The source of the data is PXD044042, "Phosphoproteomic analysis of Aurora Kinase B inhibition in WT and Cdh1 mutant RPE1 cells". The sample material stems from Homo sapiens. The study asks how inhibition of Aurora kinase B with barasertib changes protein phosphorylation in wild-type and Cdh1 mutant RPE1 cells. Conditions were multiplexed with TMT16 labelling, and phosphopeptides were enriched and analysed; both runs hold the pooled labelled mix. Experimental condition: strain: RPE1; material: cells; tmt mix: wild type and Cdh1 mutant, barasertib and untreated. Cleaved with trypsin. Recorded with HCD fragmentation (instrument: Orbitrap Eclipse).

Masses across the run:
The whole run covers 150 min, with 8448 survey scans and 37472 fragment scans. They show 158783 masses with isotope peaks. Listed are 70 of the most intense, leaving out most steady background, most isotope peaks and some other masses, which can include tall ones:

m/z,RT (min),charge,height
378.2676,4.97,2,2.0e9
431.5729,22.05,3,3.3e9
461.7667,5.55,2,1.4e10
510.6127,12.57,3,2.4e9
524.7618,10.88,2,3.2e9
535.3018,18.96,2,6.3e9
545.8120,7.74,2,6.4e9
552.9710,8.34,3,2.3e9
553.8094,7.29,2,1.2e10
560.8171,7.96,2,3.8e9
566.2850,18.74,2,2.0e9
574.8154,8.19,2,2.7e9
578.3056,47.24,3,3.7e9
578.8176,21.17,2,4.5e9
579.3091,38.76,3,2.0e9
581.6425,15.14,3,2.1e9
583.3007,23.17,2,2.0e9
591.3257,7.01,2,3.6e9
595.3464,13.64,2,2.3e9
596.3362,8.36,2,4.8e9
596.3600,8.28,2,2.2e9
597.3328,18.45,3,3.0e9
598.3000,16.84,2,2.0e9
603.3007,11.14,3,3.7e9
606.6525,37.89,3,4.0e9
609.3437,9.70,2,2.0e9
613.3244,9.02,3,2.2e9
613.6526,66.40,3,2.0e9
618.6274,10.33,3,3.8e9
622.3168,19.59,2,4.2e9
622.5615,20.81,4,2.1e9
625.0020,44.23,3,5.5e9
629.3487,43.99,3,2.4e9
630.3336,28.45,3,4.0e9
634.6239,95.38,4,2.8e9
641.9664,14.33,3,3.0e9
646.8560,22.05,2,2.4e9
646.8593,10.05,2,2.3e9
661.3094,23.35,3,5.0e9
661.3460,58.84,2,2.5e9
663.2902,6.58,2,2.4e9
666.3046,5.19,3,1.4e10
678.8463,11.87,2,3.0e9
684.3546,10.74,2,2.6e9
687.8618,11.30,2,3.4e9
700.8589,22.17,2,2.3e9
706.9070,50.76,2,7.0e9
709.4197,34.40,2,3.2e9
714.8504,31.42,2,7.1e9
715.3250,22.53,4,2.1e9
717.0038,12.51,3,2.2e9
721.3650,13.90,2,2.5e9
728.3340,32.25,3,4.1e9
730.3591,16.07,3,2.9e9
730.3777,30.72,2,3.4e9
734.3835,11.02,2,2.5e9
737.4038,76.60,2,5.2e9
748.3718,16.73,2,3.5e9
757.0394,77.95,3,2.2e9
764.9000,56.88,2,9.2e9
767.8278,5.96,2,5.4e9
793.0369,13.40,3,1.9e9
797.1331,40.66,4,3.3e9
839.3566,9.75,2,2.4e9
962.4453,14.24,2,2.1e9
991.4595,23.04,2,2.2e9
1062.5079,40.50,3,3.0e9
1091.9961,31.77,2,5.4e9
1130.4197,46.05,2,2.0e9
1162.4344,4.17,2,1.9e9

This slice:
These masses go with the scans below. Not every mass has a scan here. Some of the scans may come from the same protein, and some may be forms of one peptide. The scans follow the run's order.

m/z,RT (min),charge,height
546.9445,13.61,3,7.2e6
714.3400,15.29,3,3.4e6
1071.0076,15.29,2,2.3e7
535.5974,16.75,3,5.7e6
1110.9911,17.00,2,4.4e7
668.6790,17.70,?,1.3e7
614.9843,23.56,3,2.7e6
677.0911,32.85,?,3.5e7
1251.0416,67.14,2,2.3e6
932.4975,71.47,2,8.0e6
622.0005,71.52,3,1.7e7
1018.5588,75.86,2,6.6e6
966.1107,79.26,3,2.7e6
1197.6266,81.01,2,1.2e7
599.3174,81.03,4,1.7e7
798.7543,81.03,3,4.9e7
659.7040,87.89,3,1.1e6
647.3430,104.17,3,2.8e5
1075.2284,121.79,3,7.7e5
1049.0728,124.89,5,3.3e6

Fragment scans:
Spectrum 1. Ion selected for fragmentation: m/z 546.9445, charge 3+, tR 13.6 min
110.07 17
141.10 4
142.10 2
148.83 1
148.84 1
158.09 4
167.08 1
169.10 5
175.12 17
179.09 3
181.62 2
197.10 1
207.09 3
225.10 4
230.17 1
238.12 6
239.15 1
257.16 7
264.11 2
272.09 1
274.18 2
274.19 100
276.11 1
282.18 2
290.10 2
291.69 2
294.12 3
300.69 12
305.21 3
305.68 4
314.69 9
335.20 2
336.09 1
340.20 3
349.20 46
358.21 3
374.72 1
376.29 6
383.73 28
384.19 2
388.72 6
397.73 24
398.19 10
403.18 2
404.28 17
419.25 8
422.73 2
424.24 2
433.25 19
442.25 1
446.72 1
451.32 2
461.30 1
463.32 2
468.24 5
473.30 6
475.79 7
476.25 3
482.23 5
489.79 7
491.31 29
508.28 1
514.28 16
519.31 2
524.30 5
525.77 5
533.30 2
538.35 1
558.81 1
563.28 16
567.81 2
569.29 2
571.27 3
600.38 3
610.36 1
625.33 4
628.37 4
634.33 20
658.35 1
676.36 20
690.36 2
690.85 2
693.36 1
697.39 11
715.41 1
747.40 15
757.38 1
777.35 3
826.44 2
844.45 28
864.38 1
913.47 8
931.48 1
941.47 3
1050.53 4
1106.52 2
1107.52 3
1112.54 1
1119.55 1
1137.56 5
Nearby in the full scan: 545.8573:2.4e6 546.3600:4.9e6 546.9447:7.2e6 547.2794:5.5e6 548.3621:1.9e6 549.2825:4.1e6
Peak annotations:
| m/z | ion |
|---|---|
| 110.07 | imm. H |
| 141.10 | internal PA-CO |
| 158.09 | y1-NH3 |
| 169.10 | internal PA |
| 175.12 | y1 |
| 197.10 | internal SH-CO |
| 207.09 | internal SH-H2O |
| 225.10 | internal SH |
| 257.16 | y2-NH3 |
| 272.09 | internal SSD-H2O |
| 274.19 | y2 |
| 282.18 | internal PAL |
| 290.10 | internal SSD |
| 305.21 | cleaved tag |
| 305.68 | b3-H2O²⁺ |
| 314.69 | b3²⁺ |
| 336.09 | internal S[Phospho]PA |
| 349.20 | b4-H3PO4²⁺ |
| 376.29 | a1 |
| 397.73 | b5-H3PO4²⁺ |
| 398.19 | b4²⁺ |
| 403.18 | internal LSSD |
| 404.28 | b1 |
| 422.73 | y8²⁺ |
| 433.25 | b6-H3PO4²⁺ |
| 446.72 | b5²⁺ |
| 463.32 | a2 |
| 473.30 | b2-H2O |
| 476.25 | y4 |
| 482.23 | b6²⁺ |
| 489.79 | b7-H3PO4²⁺ |
| 491.31 | b2 |
| 514.28 | prec-H3PO4³⁺ |
| 525.77 | y10-H3PO4²⁺ |
| 533.30 | b8-H3PO4²⁺ |
| 563.28 | y5 |
| 569.29 | y11-H3PO4²⁺ |
| 571.27 | internal PALSSD |
| 600.38 | a3 |
| 610.36 | b3-H2O |
| 628.37 | b3 |
| 634.33 | b10-H3PO4²⁺ |
| 658.35 | y6-H2O |
| 676.36 | y6 |
| 697.39 | b4-H3PO4 |
| 747.40 | y7 |
| 826.44 | y8-H2O |
| 844.45 | y8 |
| 913.47 | y9-H3PO4 |
| 1050.53 | y10-H3PO4 |
| 1137.56 | y11-H3PO4 |
Peptide call: [TMTpro]-VSHS[Phospho]PALSSDVR, probability 99%
From: AT-rich interactive domain-containing protein 2 (ARID2, Q68CP9)

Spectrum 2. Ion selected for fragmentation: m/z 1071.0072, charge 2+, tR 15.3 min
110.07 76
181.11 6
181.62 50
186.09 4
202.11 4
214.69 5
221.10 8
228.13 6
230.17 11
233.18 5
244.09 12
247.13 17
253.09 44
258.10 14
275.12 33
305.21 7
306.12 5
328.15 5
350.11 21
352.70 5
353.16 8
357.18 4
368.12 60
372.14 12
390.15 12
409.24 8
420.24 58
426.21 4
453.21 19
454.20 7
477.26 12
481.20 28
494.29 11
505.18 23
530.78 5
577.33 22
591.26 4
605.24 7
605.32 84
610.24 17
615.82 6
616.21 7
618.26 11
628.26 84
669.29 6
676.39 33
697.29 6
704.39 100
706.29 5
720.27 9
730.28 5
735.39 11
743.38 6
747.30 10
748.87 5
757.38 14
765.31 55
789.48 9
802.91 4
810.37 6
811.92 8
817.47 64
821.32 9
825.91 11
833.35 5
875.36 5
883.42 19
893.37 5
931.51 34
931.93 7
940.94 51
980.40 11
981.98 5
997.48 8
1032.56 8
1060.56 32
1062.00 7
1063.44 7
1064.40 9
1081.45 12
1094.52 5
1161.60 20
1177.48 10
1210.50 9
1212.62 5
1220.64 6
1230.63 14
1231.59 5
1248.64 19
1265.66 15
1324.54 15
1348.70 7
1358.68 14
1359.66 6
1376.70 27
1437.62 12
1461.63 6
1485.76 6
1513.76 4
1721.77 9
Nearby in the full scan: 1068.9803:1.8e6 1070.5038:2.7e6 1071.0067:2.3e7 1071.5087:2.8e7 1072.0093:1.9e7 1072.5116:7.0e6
Peak annotations:
| m/z | ion |
|---|---|
| 110.07 | imm. H |
| 186.09 | internal GQ |
| 228.13 | internal QV |
| 244.09 | internal NE |
| 247.13 | internal HH-CO |
| 253.09 | internal HD |
| 275.12 | internal HH |
| 305.21 | cleaved tag |
| 353.16 | internal SQH |
| 357.18 | internal INE |
| 368.12 | internal HDD |
| 390.15 | internal HHD |
| 420.24 | b1 |
| 454.20 | internal TSQH |
| 477.26 | b2 |
| 481.20 | internal HDDL |
| 505.18 | internal HHDD |
| 577.33 | a3 |
| 605.32 | b3 |
| 610.24 | y5-H2O |
| 628.26 | y5 |
| 676.39 | a4 |
| 704.39 | b4 |
| 747.30 | y6-H2O |
| 748.87 | b11-NH3²⁺ |
| 757.38 | b11²⁺ |
| 765.31 | y6 |
| 789.48 | a5 |
| 817.47 | b5 |
| 825.91 | b12²⁺ |
| 875.36 | y7-H2O |
| 883.42 | b13²⁺ |
| 893.37 | y7 |
| 931.51 | b6 |
| 931.93 | b14-H2O²⁺ |
| 940.94 | b14²⁺ |
| 980.40 | y8 |
| 997.48 | b15²⁺ |
| 1032.56 | a7 |
| 1060.56 | b7 |
| 1062.00 | prec-H2O²⁺ |
| 1063.44 | y9-H2O |
| 1081.45 | y9 |
| 1161.60 | b8 |
| 1210.50 | y10 |
| 1220.64 | a9 |
| 1230.63 | b9-H2O |
| 1248.64 | b9 |
| 1324.54 | y11 |
| 1348.70 | a10 |
| 1358.68 | b10-H2O |
| 1376.70 | b10 |
| 1437.62 | y12 |
| 1485.76 | a11 |
| 1513.76 | b11 |
| 1721.77 | y15 |
Peptide call: [TMTpro]-DGQVINETSQHHDDLE, probability 99%
From: Vimentin (VIM, P08670)

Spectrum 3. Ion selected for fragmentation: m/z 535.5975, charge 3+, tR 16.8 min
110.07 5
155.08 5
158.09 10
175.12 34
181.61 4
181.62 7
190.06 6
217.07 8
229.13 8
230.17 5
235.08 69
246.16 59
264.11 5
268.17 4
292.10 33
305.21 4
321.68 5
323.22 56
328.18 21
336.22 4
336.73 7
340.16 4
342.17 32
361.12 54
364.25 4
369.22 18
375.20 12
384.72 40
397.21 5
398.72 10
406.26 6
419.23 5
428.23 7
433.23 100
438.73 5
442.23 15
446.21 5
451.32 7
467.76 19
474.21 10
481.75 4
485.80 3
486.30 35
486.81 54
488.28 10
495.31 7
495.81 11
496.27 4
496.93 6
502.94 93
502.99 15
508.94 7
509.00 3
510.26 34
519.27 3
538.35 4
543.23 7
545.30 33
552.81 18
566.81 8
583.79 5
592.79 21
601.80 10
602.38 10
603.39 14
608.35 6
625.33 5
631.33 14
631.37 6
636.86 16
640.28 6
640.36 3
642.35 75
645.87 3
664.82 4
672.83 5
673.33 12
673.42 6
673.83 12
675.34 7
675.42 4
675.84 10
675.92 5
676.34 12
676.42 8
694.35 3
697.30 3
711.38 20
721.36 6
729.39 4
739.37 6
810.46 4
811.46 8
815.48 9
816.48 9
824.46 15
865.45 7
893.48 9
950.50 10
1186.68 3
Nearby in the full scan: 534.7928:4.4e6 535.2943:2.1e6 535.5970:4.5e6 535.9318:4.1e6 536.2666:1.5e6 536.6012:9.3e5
Peak annotations: -
Peptide call: no confident match

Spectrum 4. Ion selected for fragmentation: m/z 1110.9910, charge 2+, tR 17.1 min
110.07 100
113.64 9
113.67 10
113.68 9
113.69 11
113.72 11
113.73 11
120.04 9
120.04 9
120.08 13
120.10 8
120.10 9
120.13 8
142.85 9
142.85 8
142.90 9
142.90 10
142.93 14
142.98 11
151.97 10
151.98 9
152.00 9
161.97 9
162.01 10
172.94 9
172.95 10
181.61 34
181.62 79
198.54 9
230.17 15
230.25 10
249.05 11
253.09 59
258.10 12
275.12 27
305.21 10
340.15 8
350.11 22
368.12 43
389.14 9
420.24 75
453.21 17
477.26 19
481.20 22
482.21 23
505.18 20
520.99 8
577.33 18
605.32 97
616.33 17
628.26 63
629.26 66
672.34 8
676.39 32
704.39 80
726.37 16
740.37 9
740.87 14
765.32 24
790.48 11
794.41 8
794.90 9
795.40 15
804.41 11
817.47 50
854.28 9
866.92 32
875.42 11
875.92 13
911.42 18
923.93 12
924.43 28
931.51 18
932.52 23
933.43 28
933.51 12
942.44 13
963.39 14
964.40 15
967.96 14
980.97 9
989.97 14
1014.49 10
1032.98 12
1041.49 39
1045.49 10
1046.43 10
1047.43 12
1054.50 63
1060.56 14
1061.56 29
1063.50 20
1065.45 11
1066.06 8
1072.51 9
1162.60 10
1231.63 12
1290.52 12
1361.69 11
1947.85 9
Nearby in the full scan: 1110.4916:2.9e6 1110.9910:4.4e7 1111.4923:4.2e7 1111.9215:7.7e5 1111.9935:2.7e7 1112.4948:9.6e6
Relative to scan 2, the neutral mass is about 79.97 Da heavier. Shared peaks include scan 2's b2, b3, b4, b5, b6, b7, y5 and y6.
Peak annotations:
| m/z | ion |
|---|---|
| 110.07 | imm. H |
| 305.21 | cleaved tag |
| 368.12 | internal HDD |
| 420.24 | b1 |
| 477.26 | b2 |
| 481.20 | internal HDDL |
| 505.18 | internal HHDD |
| 577.33 | a3 |
| 605.32 | b3 |
| 628.26 | y5 |
| 676.39 | a4 |
| 704.39 | b4 |
| 765.32 | y6 |
| 817.47 | b5 |
| 931.51 | b6 |
| 1060.56 | b7 |
Peptide call: [TMTpro]-DGQVINETS[Phospho]QHHDDLE, probability 55% or [TMTpro]-DGQVINET[Phospho]SQHHDDLE, probability 45%
From: Vimentin (VIM, P08670)

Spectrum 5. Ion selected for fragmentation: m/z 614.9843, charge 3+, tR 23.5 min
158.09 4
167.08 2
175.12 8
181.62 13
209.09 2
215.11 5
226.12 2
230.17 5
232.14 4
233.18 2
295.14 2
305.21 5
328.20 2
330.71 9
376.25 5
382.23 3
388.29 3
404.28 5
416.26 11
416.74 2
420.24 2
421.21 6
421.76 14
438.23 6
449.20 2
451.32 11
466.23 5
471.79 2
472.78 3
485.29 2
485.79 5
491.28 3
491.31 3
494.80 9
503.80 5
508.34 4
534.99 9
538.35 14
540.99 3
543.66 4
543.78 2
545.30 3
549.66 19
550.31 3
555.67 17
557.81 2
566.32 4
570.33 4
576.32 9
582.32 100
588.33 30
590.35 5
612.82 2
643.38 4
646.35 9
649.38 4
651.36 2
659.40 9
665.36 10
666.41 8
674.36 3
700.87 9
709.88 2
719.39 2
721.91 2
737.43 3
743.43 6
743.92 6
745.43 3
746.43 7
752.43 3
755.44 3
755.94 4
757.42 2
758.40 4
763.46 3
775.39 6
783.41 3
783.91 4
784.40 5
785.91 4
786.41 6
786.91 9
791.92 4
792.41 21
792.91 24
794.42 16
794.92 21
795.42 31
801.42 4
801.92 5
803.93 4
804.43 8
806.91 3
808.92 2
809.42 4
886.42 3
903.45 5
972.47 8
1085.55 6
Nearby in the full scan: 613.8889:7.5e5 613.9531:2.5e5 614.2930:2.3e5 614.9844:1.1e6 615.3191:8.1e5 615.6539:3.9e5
Peak annotations:
| m/z | ion |
|---|---|
| 158.09 | y1-NH3 |
| 175.12 | y1 |
| 215.11 | y2-NH3 |
| 232.14 | y2 |
| 305.21 | cleaved tag |
| 328.20 | y3-NH3 |
| 330.71 | b3²⁺ |
| 376.25 | b1 |
| 416.26 | y4 |
| 421.76 | b5-H3PO4²⁺ |
| 485.79 | b6-H3PO4²⁺ |
| 545.30 | y5 |
| 550.31 | b7-H3PO4²⁺ |
| 582.32 | prec-H3PO4³⁺ |
| 643.38 | b3-NH3 |
| 646.35 | y6 |
| 665.36 | b9-H3PO4²⁺ |
| 700.87 | b10-H3PO4²⁺ |
| 757.42 | b11-H3PO4²⁺ |
| 775.39 | y7 |
| 886.42 | y8-NH3 |
| 903.45 | y8 |
| 972.47 | y9-H3PO4 |
| 1085.55 | y10-H3PO4 |
Peptide call: [TMTpro]-AQRLS[Phospho]QETEALGR, probability 99%
From: Nucleobindin-1 (NUCB1, Q02818)

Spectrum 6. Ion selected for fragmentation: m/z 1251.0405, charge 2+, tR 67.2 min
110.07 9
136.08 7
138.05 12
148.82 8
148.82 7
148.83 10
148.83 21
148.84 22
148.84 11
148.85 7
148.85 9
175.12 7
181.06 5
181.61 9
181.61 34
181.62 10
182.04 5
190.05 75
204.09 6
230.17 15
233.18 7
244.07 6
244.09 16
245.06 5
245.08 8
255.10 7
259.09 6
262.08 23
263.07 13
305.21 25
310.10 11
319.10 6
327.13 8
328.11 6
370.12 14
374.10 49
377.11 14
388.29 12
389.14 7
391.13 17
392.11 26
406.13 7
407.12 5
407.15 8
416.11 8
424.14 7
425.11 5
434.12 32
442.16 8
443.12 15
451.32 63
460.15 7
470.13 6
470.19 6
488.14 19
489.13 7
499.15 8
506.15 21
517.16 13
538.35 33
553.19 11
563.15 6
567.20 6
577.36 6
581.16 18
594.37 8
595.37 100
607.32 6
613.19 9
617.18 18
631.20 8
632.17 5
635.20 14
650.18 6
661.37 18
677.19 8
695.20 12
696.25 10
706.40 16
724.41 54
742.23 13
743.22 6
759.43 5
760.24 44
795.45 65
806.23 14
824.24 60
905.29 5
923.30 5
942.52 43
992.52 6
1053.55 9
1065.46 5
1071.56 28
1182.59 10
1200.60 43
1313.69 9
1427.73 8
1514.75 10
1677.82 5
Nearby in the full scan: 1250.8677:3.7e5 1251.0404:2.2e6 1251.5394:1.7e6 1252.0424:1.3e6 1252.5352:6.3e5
Peak annotations:
| m/z | ion |
|---|---|
| 136.08 | imm. Y |
| 190.05 | b1 |
| 244.09 | internal NE |
| 245.08 | internal ED |
| 255.10 | b2-CH4SO |
| 259.09 | internal EE |
| 262.08 | internal M[Oxidation]N |
| 263.07 | internal DM[Oxidation] |
| 305.21 | cleaved tag |
| 319.10 | b2 |
| 370.12 | b3-CH4SO |
| 374.10 | internal EDM[Oxidation]-H2O |
| 377.11 | internal DM[Oxidation]N |
| 389.14 | internal NEY-H2O |
| 391.13 | internal M[Oxidation]NE |
| 392.11 | internal EDM[Oxidation] |
| 407.15 | internal NEY |
| 416.11 | b3-H2O |
| 434.12 | b3 |
| 451.32 | y1 |
| 506.15 | internal EDM[Oxidation]N |
| 517.16 | b4-CH4SO |
| 538.35 | y2 |
| 563.15 | b4-H2O |
| 577.36 | y3-H2O |
| 581.16 | b4 |
| 595.37 | y3 |
| 631.20 | b5-CH4SO |
| 677.19 | b5-H2O |
| 695.20 | b5 |
| 706.40 | y4-H2O |
| 724.41 | y4 |
| 760.24 | b6-CH4SO |
| 795.45 | y5 |
| 806.23 | b6-H2O |
| 824.24 | b6 |
| 923.30 | b7-CH4SO |
| 942.52 | y6 |
| 1053.55 | y7-H2O |
| 1071.56 | y7 |
| 1182.59 | y8-H2O |
| 1200.60 | y8 |
| 1313.69 | y9 |
| 1427.73 | y10 |
| 1514.75 | y11 |
| 1677.82 | y12 |
Peptide call: [Acetyl]-M[Oxidation]EDM[Oxidation]NEYSNIEEFAEGSK[TMTpro], probability 99%
From: Heterogeneous nuclear ribonucleoprotein D-like (HNRNPDL, O14979)

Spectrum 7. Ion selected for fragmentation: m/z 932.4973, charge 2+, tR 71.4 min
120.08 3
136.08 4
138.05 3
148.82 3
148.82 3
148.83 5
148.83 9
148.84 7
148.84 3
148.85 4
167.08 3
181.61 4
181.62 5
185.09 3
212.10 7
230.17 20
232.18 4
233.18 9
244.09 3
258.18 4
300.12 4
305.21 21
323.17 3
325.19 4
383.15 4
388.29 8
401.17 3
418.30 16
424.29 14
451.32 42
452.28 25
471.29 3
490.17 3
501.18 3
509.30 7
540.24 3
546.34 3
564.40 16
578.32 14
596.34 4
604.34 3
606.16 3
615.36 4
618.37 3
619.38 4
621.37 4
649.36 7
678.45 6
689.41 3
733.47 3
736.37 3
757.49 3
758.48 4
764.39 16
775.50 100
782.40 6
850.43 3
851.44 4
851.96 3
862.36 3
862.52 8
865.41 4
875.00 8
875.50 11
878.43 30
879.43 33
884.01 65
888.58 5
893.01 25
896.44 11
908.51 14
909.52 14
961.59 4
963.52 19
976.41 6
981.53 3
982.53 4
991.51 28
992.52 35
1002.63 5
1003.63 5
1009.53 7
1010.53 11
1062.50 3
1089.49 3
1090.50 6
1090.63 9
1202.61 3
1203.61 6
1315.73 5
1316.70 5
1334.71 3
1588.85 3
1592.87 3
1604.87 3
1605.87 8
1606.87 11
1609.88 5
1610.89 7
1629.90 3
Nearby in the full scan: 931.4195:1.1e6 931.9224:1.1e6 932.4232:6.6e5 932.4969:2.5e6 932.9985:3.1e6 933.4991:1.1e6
Peak annotations:
| m/z | ion |
|---|---|
| 120.08 | imm. F |
| 305.21 | cleaved tag |
| 325.19 | internal NIP |
| 424.29 | a1 |
| 451.32 | y1 |
| 452.28 | b1 |
| 509.30 | b2 |
| 564.40 | y2 |
| 578.32 | b3-H3PO4 |
| 649.36 | b4-H3PO4 |
| 678.45 | y3 |
| 757.49 | y4-H2O |
| 758.48 | y4-NH3 |
| 764.39 | b5-H3PO4 |
| 775.50 | y4 |
| 862.36 | b5 |
| 878.43 | b6-H3PO4 |
| 879.43 | b6-H3PO4 13C |
| 888.58 | y5 |
| 976.41 | b6 |
| 991.51 | b7-H3PO4 |
| 1002.63 | y6 |
| 1003.63 | y6 13C |
| 1089.49 | b7 |
| 1202.61 | b9-H3PO4 |
Peptide call: [TMTpro]-FGS[Phospho]ADNIPNLK[TMTpro], probability 99%
From: Transmembrane and coiled-coil domains protein 1 (TMCC1, O94876)

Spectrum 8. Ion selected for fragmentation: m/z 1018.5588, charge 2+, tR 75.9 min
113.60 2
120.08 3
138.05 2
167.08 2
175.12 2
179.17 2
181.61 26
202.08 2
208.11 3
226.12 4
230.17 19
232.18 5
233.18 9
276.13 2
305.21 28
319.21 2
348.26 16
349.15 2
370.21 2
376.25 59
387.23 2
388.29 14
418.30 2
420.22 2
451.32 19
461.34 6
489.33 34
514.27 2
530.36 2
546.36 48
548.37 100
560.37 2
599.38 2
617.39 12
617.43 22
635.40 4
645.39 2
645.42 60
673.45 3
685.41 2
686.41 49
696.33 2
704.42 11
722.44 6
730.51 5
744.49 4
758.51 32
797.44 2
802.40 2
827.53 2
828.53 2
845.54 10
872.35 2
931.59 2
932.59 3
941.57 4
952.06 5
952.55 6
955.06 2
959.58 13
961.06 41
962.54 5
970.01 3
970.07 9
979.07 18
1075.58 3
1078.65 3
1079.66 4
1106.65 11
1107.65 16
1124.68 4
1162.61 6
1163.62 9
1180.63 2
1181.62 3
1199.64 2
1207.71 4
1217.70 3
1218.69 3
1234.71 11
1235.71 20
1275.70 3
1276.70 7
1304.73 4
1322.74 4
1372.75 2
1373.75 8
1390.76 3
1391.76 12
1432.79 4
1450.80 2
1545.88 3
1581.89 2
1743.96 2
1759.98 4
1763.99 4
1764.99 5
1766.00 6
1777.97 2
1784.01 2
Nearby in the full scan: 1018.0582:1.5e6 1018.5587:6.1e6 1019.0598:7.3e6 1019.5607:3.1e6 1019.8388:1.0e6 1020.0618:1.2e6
Peak annotations:
| m/z | ion |
|---|---|
| 120.08 | imm. F |
| 202.08 | internal SN |
| 276.13 | internal FQ |
| 305.21 | cleaved tag |
| 348.26 | a1 |
| 349.15 | internal SNF |
| 376.25 | b1 |
| 451.32 | y1 |
| 461.34 | a2 |
| 489.33 | b2 |
| 530.36 | y2-H2O |
| 546.36 | b3 |
| 548.37 | y2 |
| 617.39 | y3-H3PO4 |
| 617.43 | a4 |
| 645.42 | b4 |
| 704.42 | y4-H3PO4 |
| 730.51 | a5 |
| 758.51 | b5 |
| 802.40 | y4 |
| 827.53 | b6-H2O |
| 845.54 | b6 |
| 931.59 | a7 |
| 941.57 | b7-H2O |
| 959.58 | b7 |
| 1078.65 | a8 |
| 1079.66 | a8 13C |
| 1106.65 | b8 |
| 1180.63 | y8-H3PO4 |
| 1181.62 | y8-H3PO4 13C |
| 1234.71 | b9 |
| 1390.76 | b11-H3PO4 |
Peptide call: [TMTpro]-ALGVISNFQSS[Phospho]PK[TMTpro], probability 60% or [TMTpro]-ALGVISNFQS[Phospho]SPK[TMTpro], probability 40%
From: Transmembrane and coiled-coil domains protein 1 (TMCC1, O94876)

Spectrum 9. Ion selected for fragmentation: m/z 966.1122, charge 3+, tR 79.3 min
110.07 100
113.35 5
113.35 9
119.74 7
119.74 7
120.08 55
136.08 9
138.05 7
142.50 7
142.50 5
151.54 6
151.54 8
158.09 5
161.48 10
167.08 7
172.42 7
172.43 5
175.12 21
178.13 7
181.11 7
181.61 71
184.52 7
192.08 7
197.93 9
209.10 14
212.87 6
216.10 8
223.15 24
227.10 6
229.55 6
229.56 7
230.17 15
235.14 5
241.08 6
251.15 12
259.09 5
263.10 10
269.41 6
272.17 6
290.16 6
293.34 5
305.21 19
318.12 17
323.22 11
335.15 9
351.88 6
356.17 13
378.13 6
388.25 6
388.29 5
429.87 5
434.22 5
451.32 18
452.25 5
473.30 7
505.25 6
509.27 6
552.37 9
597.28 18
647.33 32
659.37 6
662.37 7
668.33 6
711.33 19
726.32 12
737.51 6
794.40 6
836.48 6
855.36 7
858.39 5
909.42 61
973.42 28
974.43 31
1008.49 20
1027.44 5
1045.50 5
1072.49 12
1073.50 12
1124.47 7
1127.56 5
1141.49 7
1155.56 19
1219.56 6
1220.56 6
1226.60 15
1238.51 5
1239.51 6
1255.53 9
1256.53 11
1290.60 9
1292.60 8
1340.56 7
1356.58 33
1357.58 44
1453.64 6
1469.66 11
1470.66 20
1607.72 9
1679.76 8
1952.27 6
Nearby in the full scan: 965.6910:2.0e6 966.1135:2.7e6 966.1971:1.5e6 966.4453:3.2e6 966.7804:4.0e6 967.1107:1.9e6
Peak annotations: -
Peptide call: unidentified

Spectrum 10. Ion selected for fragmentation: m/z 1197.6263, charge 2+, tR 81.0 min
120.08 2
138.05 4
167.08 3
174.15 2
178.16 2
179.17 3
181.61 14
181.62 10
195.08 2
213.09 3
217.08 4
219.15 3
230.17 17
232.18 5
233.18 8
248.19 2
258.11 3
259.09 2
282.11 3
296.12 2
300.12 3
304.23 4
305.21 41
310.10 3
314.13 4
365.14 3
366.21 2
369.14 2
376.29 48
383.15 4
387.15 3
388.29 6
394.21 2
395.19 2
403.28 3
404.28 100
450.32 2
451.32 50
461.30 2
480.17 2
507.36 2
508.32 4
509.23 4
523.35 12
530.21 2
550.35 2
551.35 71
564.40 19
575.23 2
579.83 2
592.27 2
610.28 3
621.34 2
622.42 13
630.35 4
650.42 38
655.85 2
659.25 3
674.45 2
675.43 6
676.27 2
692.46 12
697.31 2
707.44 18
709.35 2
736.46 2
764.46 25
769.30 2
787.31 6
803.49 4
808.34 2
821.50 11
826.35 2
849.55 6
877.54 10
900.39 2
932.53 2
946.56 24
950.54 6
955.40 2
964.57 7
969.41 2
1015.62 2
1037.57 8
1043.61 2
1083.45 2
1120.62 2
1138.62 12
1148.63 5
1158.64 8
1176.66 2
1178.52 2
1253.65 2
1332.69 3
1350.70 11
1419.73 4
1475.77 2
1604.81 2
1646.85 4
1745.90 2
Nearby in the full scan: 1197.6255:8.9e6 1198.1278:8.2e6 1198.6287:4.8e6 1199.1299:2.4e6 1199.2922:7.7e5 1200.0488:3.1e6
Peak annotations:
| m/z | ion |
|---|---|
| 120.08 | imm. F |
| 213.09 | internal PD |
| 217.08 | internal DT |
| 258.11 | internal EQ |
| 259.09 | internal EE |
| 296.12 | internal PDT-H2O |
| 305.21 | cleaved tag |
| 314.13 | internal PDT |
| 369.14 | internal EEQ-H2O |
| 376.29 | a1 |
| 387.15 | internal EEQ |
| 404.28 | b1 |
| 451.32 | y1 |
| 523.35 | a2 |
| 530.21 | internal PDTSE |
| 551.35 | b2 |
| 564.40 | y2 |
| 622.42 | a3 |
| 650.42 | b3 |
| 659.25 | internal PDTSEE |
| 674.45 | y3-H2O |
| 675.43 | y3-NH3 |
| 692.46 | y3 |
| 707.44 | b4 |
| 736.46 | a5 |
| 764.46 | b5 |
| 803.49 | y4-H2O |
| 821.50 | y4 |
| 849.55 | a6 |
| 877.54 | b6 |
| 932.53 | y5-H2O |
| 946.56 | b7-H3PO4 |
| 950.54 | y5 |
| 1037.57 | y6 |
| 1043.61 | b8-H3PO4 |
| 1120.62 | y7-H2O |
| 1138.62 | y7 |
| 1148.63 | prec-H3PO4²⁺ |
| 1158.64 | b9-H3PO4 |
| 1253.65 | y8 |
| 1332.69 | y9-H2O |
| 1350.70 | y9 |
| 1419.73 | y10-H3PO4 |
| 1475.77 | b12-H3PO4 |
| 1604.81 | b13-H3PO4 |
| 1646.85 | y13-H3PO4 |
Peptide call: [TMTpro]-VFVGGLS[Phospho]PDTSEEQIK[TMTpro], probability 99%
From: Heterogeneous nuclear ribonucleoprotein D-like (HNRNPDL, O14979)

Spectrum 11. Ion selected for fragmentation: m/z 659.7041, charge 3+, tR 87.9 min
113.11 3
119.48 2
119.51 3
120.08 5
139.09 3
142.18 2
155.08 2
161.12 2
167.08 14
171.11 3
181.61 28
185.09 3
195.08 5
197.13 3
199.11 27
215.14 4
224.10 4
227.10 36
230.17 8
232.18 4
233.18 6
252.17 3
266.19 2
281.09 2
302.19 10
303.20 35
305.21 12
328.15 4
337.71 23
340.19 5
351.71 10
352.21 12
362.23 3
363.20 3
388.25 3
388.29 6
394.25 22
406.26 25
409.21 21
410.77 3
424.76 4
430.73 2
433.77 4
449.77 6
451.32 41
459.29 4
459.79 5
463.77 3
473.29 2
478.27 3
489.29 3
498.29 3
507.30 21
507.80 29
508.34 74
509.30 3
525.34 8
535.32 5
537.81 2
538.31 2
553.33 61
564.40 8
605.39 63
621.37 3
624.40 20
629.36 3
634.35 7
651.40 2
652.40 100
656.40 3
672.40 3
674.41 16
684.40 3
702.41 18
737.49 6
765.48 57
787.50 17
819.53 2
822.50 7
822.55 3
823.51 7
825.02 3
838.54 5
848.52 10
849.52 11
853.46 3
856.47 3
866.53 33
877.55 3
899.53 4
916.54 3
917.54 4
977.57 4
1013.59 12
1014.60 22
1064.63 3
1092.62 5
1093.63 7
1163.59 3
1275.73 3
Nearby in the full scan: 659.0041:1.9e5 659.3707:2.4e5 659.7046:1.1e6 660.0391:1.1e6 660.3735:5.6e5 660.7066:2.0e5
Peak annotations:
| m/z | ion |
|---|---|
| 120.08 | imm. F |
| 155.08 | internal PG |
| 171.11 | internal TP-CO |
| 197.13 | internal LT-H2O |
| 199.11 | internal TP |
| 215.14 | internal LT |
| 227.10 | internal PE |
| 281.09 | internal LS[Phospho] |
| 303.20 | y3²⁺ |
| 305.21 | cleaved tag |
| 328.15 | internal TPE |
| 337.71 | y4-H3PO4²⁺ |
| 340.19 | internal PEL |
| 394.25 | y5-H3PO4²⁺ |
| 406.26 | b1 |
| 451.32 | y1 |
| 507.30 | y7-H3PO4²⁺ |
| 508.34 | y2 |
| 525.34 | a2 |
| 535.32 | b2-H2O |
| 553.33 | b2 |
| 605.39 | y3 |
| 624.40 | a3 |
| 652.40 | b3 |
| 674.41 | y4-H3PO4 |
| 737.49 | a4 |
| 765.48 | b4 |
| 787.50 | y5-H3PO4 |
| 838.54 | a5 |
| 848.52 | b5-H2O |
| 849.52 | b5-H2O 13C |
| 866.53 | b5 |
| 916.54 | y6-H3PO4 |
| 917.54 | y6-H3PO4 13C |
| 1013.59 | y7-H3PO4 |
| 1064.63 | a7 |
| 1092.62 | b7 |
Peptide call: [TMTpro]-TFVLTPELS[Phospho]PGK[TMTpro], probability 99%
From: Mdm2-binding protein (MTBP, Q96DY7)

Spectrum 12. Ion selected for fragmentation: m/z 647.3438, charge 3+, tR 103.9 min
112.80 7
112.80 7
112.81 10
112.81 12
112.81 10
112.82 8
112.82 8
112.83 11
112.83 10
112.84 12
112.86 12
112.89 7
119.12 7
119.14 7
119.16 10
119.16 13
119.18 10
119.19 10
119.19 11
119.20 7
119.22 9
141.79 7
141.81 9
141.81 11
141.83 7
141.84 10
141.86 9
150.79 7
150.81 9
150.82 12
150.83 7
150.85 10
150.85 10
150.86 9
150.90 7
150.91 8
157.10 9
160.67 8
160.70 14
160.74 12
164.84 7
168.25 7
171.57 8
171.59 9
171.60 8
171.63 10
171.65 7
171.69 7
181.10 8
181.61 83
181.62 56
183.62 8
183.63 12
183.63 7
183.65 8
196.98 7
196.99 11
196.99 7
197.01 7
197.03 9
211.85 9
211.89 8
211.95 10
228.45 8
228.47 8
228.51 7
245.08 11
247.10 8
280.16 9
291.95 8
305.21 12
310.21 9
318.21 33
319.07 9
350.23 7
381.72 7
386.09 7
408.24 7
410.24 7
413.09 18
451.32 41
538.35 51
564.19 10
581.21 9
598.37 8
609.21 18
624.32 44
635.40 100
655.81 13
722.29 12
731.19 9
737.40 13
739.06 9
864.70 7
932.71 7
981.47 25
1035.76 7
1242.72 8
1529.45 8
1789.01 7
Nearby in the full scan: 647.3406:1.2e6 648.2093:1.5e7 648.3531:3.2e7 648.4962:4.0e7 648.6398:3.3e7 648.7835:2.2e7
Peak annotations: -
Peptide call: no peptide assigned

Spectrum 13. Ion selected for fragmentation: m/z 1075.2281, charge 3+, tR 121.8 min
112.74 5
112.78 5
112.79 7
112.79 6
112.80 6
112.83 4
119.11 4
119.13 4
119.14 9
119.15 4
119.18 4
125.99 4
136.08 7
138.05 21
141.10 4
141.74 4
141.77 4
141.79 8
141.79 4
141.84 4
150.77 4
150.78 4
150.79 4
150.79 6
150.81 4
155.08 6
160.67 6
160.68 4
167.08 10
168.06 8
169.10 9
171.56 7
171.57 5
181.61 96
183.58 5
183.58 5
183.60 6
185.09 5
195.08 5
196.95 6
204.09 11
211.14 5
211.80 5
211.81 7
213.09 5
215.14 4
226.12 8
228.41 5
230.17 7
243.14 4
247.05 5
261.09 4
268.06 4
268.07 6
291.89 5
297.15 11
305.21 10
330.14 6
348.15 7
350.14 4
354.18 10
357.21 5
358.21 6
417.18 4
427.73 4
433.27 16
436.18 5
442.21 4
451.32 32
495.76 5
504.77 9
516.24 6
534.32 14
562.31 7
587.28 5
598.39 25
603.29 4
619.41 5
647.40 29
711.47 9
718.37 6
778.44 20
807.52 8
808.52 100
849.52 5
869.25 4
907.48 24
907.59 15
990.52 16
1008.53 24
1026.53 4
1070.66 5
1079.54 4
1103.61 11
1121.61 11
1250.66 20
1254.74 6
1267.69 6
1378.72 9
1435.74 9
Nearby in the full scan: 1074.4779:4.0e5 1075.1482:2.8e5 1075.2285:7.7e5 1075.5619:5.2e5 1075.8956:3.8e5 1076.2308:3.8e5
Peak annotations:
| m/z | ion |
|---|---|
| 136.08 | imm. Y |
| 141.10 | internal PA-CO |
| 155.08 | internal GP |
| 167.08 | internal PS-H2O |
| 169.10 | internal PA |
| 185.09 | internal PS |
| 211.14 | internal PL |
| 215.14 | internal TI |
| 226.12 | internal GPA |
| 261.09 | internal ME |
| 297.15 | internal PAQ |
| 305.21 | cleaved tag |
| 330.14 | internal PSY-H2O |
| 348.15 | internal PSY |
| 354.18 | internal QGPA |
| 433.27 | b1 |
| 451.32 | y1 |
| 534.32 | b2 |
| 598.39 | y2 |
| 619.41 | a3 |
| 647.40 | b3 |
| 711.47 | y3 |
| 778.44 | b4 |
| 808.52 | y4 |
| 907.48 | b5 |
| 907.59 | y5 |
| 990.52 | b6-H2O |
| 1008.53 | b6 |
| 1070.66 | y6 |
| 1103.61 | b7-H2O |
| 1121.61 | b7 |
| 1250.66 | b8 |
| 1254.74 | y8 |
| 1378.72 | b9 |
| 1435.74 | b10 |
Peptide call: [TMTpro]-QTIMETLEQGPAQAS[Phospho]PSYVPLFK[TMTpro], probability 98%
From: Exocyst complex component 3 (EXOC3, O60645)

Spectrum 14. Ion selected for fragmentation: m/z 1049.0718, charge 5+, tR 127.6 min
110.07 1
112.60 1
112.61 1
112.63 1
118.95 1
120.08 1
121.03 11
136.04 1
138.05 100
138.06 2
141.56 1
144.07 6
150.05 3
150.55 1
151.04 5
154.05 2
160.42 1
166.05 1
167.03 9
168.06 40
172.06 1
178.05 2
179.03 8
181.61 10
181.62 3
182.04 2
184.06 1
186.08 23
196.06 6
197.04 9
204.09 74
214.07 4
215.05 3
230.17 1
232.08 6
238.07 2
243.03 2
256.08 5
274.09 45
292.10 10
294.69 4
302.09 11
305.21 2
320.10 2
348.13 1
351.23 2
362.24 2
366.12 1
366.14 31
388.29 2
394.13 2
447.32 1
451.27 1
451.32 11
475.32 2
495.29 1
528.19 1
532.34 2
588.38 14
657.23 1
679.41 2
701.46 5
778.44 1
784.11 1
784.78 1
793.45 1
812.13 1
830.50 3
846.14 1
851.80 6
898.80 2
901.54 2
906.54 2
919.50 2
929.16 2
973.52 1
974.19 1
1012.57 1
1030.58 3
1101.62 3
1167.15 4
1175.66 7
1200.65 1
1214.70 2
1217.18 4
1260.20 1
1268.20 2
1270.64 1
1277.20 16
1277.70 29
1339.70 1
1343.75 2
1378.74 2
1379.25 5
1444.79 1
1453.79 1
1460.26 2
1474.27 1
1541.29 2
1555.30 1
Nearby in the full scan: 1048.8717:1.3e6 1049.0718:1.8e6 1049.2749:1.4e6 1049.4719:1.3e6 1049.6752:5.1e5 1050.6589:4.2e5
Peak annotations: -
Peptide call: no reliable match

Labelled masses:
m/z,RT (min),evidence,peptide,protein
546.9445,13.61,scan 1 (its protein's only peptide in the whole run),[TMTpro]-VSHS[Phospho]PALSSDVR,ARID2 (rests on one peptide)
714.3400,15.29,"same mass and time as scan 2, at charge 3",[TMTpro]-DGQVINETSQHHDDLE,VIM
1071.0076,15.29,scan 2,[TMTpro]-DGQVINETSQHHDDLE,VIM
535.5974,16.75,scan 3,unassigned,-
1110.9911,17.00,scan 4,[TMTpro]-DGQVINETS[Phospho]QHHDDLE (site uncertain),VIM
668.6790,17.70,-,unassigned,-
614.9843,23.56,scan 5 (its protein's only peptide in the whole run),[TMTpro]-AQRLS[Phospho]QETEALGR,NUCB1 (rests on one peptide)
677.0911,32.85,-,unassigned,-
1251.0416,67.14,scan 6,[Acetyl]-M[Oxidation]EDM[Oxidation]NEYSNIEEFAEGSK[TMTpro],HNRNPDL
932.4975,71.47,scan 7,[TMTpro]-FGS[Phospho]ADNIPNLK[TMTpro],TMCC1
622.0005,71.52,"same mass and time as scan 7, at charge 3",[TMTpro]-FGS[Phospho]ADNIPNLK[TMTpro],TMCC1
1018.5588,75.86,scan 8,[TMTpro]-ALGVISNFQSS[Phospho]PK[TMTpro] (site uncertain),TMCC1
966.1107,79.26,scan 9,unassigned,-
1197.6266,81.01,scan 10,[TMTpro]-VFVGGLS[Phospho]PDTSEEQIK[TMTpro],HNRNPDL
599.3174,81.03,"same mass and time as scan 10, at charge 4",[TMTpro]-VFVGGLS[Phospho]PDTSEEQIK[TMTpro],HNRNPDL
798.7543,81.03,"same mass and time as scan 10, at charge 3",[TMTpro]-VFVGGLS[Phospho]PDTSEEQIK[TMTpro],HNRNPDL
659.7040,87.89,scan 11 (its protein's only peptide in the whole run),[TMTpro]-TFVLTPELS[Phospho]PGK[TMTpro],MTBP (rests on one peptide)
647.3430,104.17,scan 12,unassigned,-
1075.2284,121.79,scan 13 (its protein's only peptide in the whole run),[TMTpro]-QTIMETLEQGPAQAS[Phospho]PSYVPLFK[TMTpro],EXOC3 (rests on one peptide)
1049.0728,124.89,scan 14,unassigned,-

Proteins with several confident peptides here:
- Scans 6 and 10: 2 peptides of Heterogeneous nuclear ribonucleoprotein D-like (HNRNPDL, O14979). These scans cover residues 120-137 and 235-250 of its 420 residues.
- Scans 7 and 8: 2 peptides of Transmembrane and coiled-coil domains protein 1 (TMCC1, O94876). These scans cover residues 380-390 and 404-416 of its 653 residues.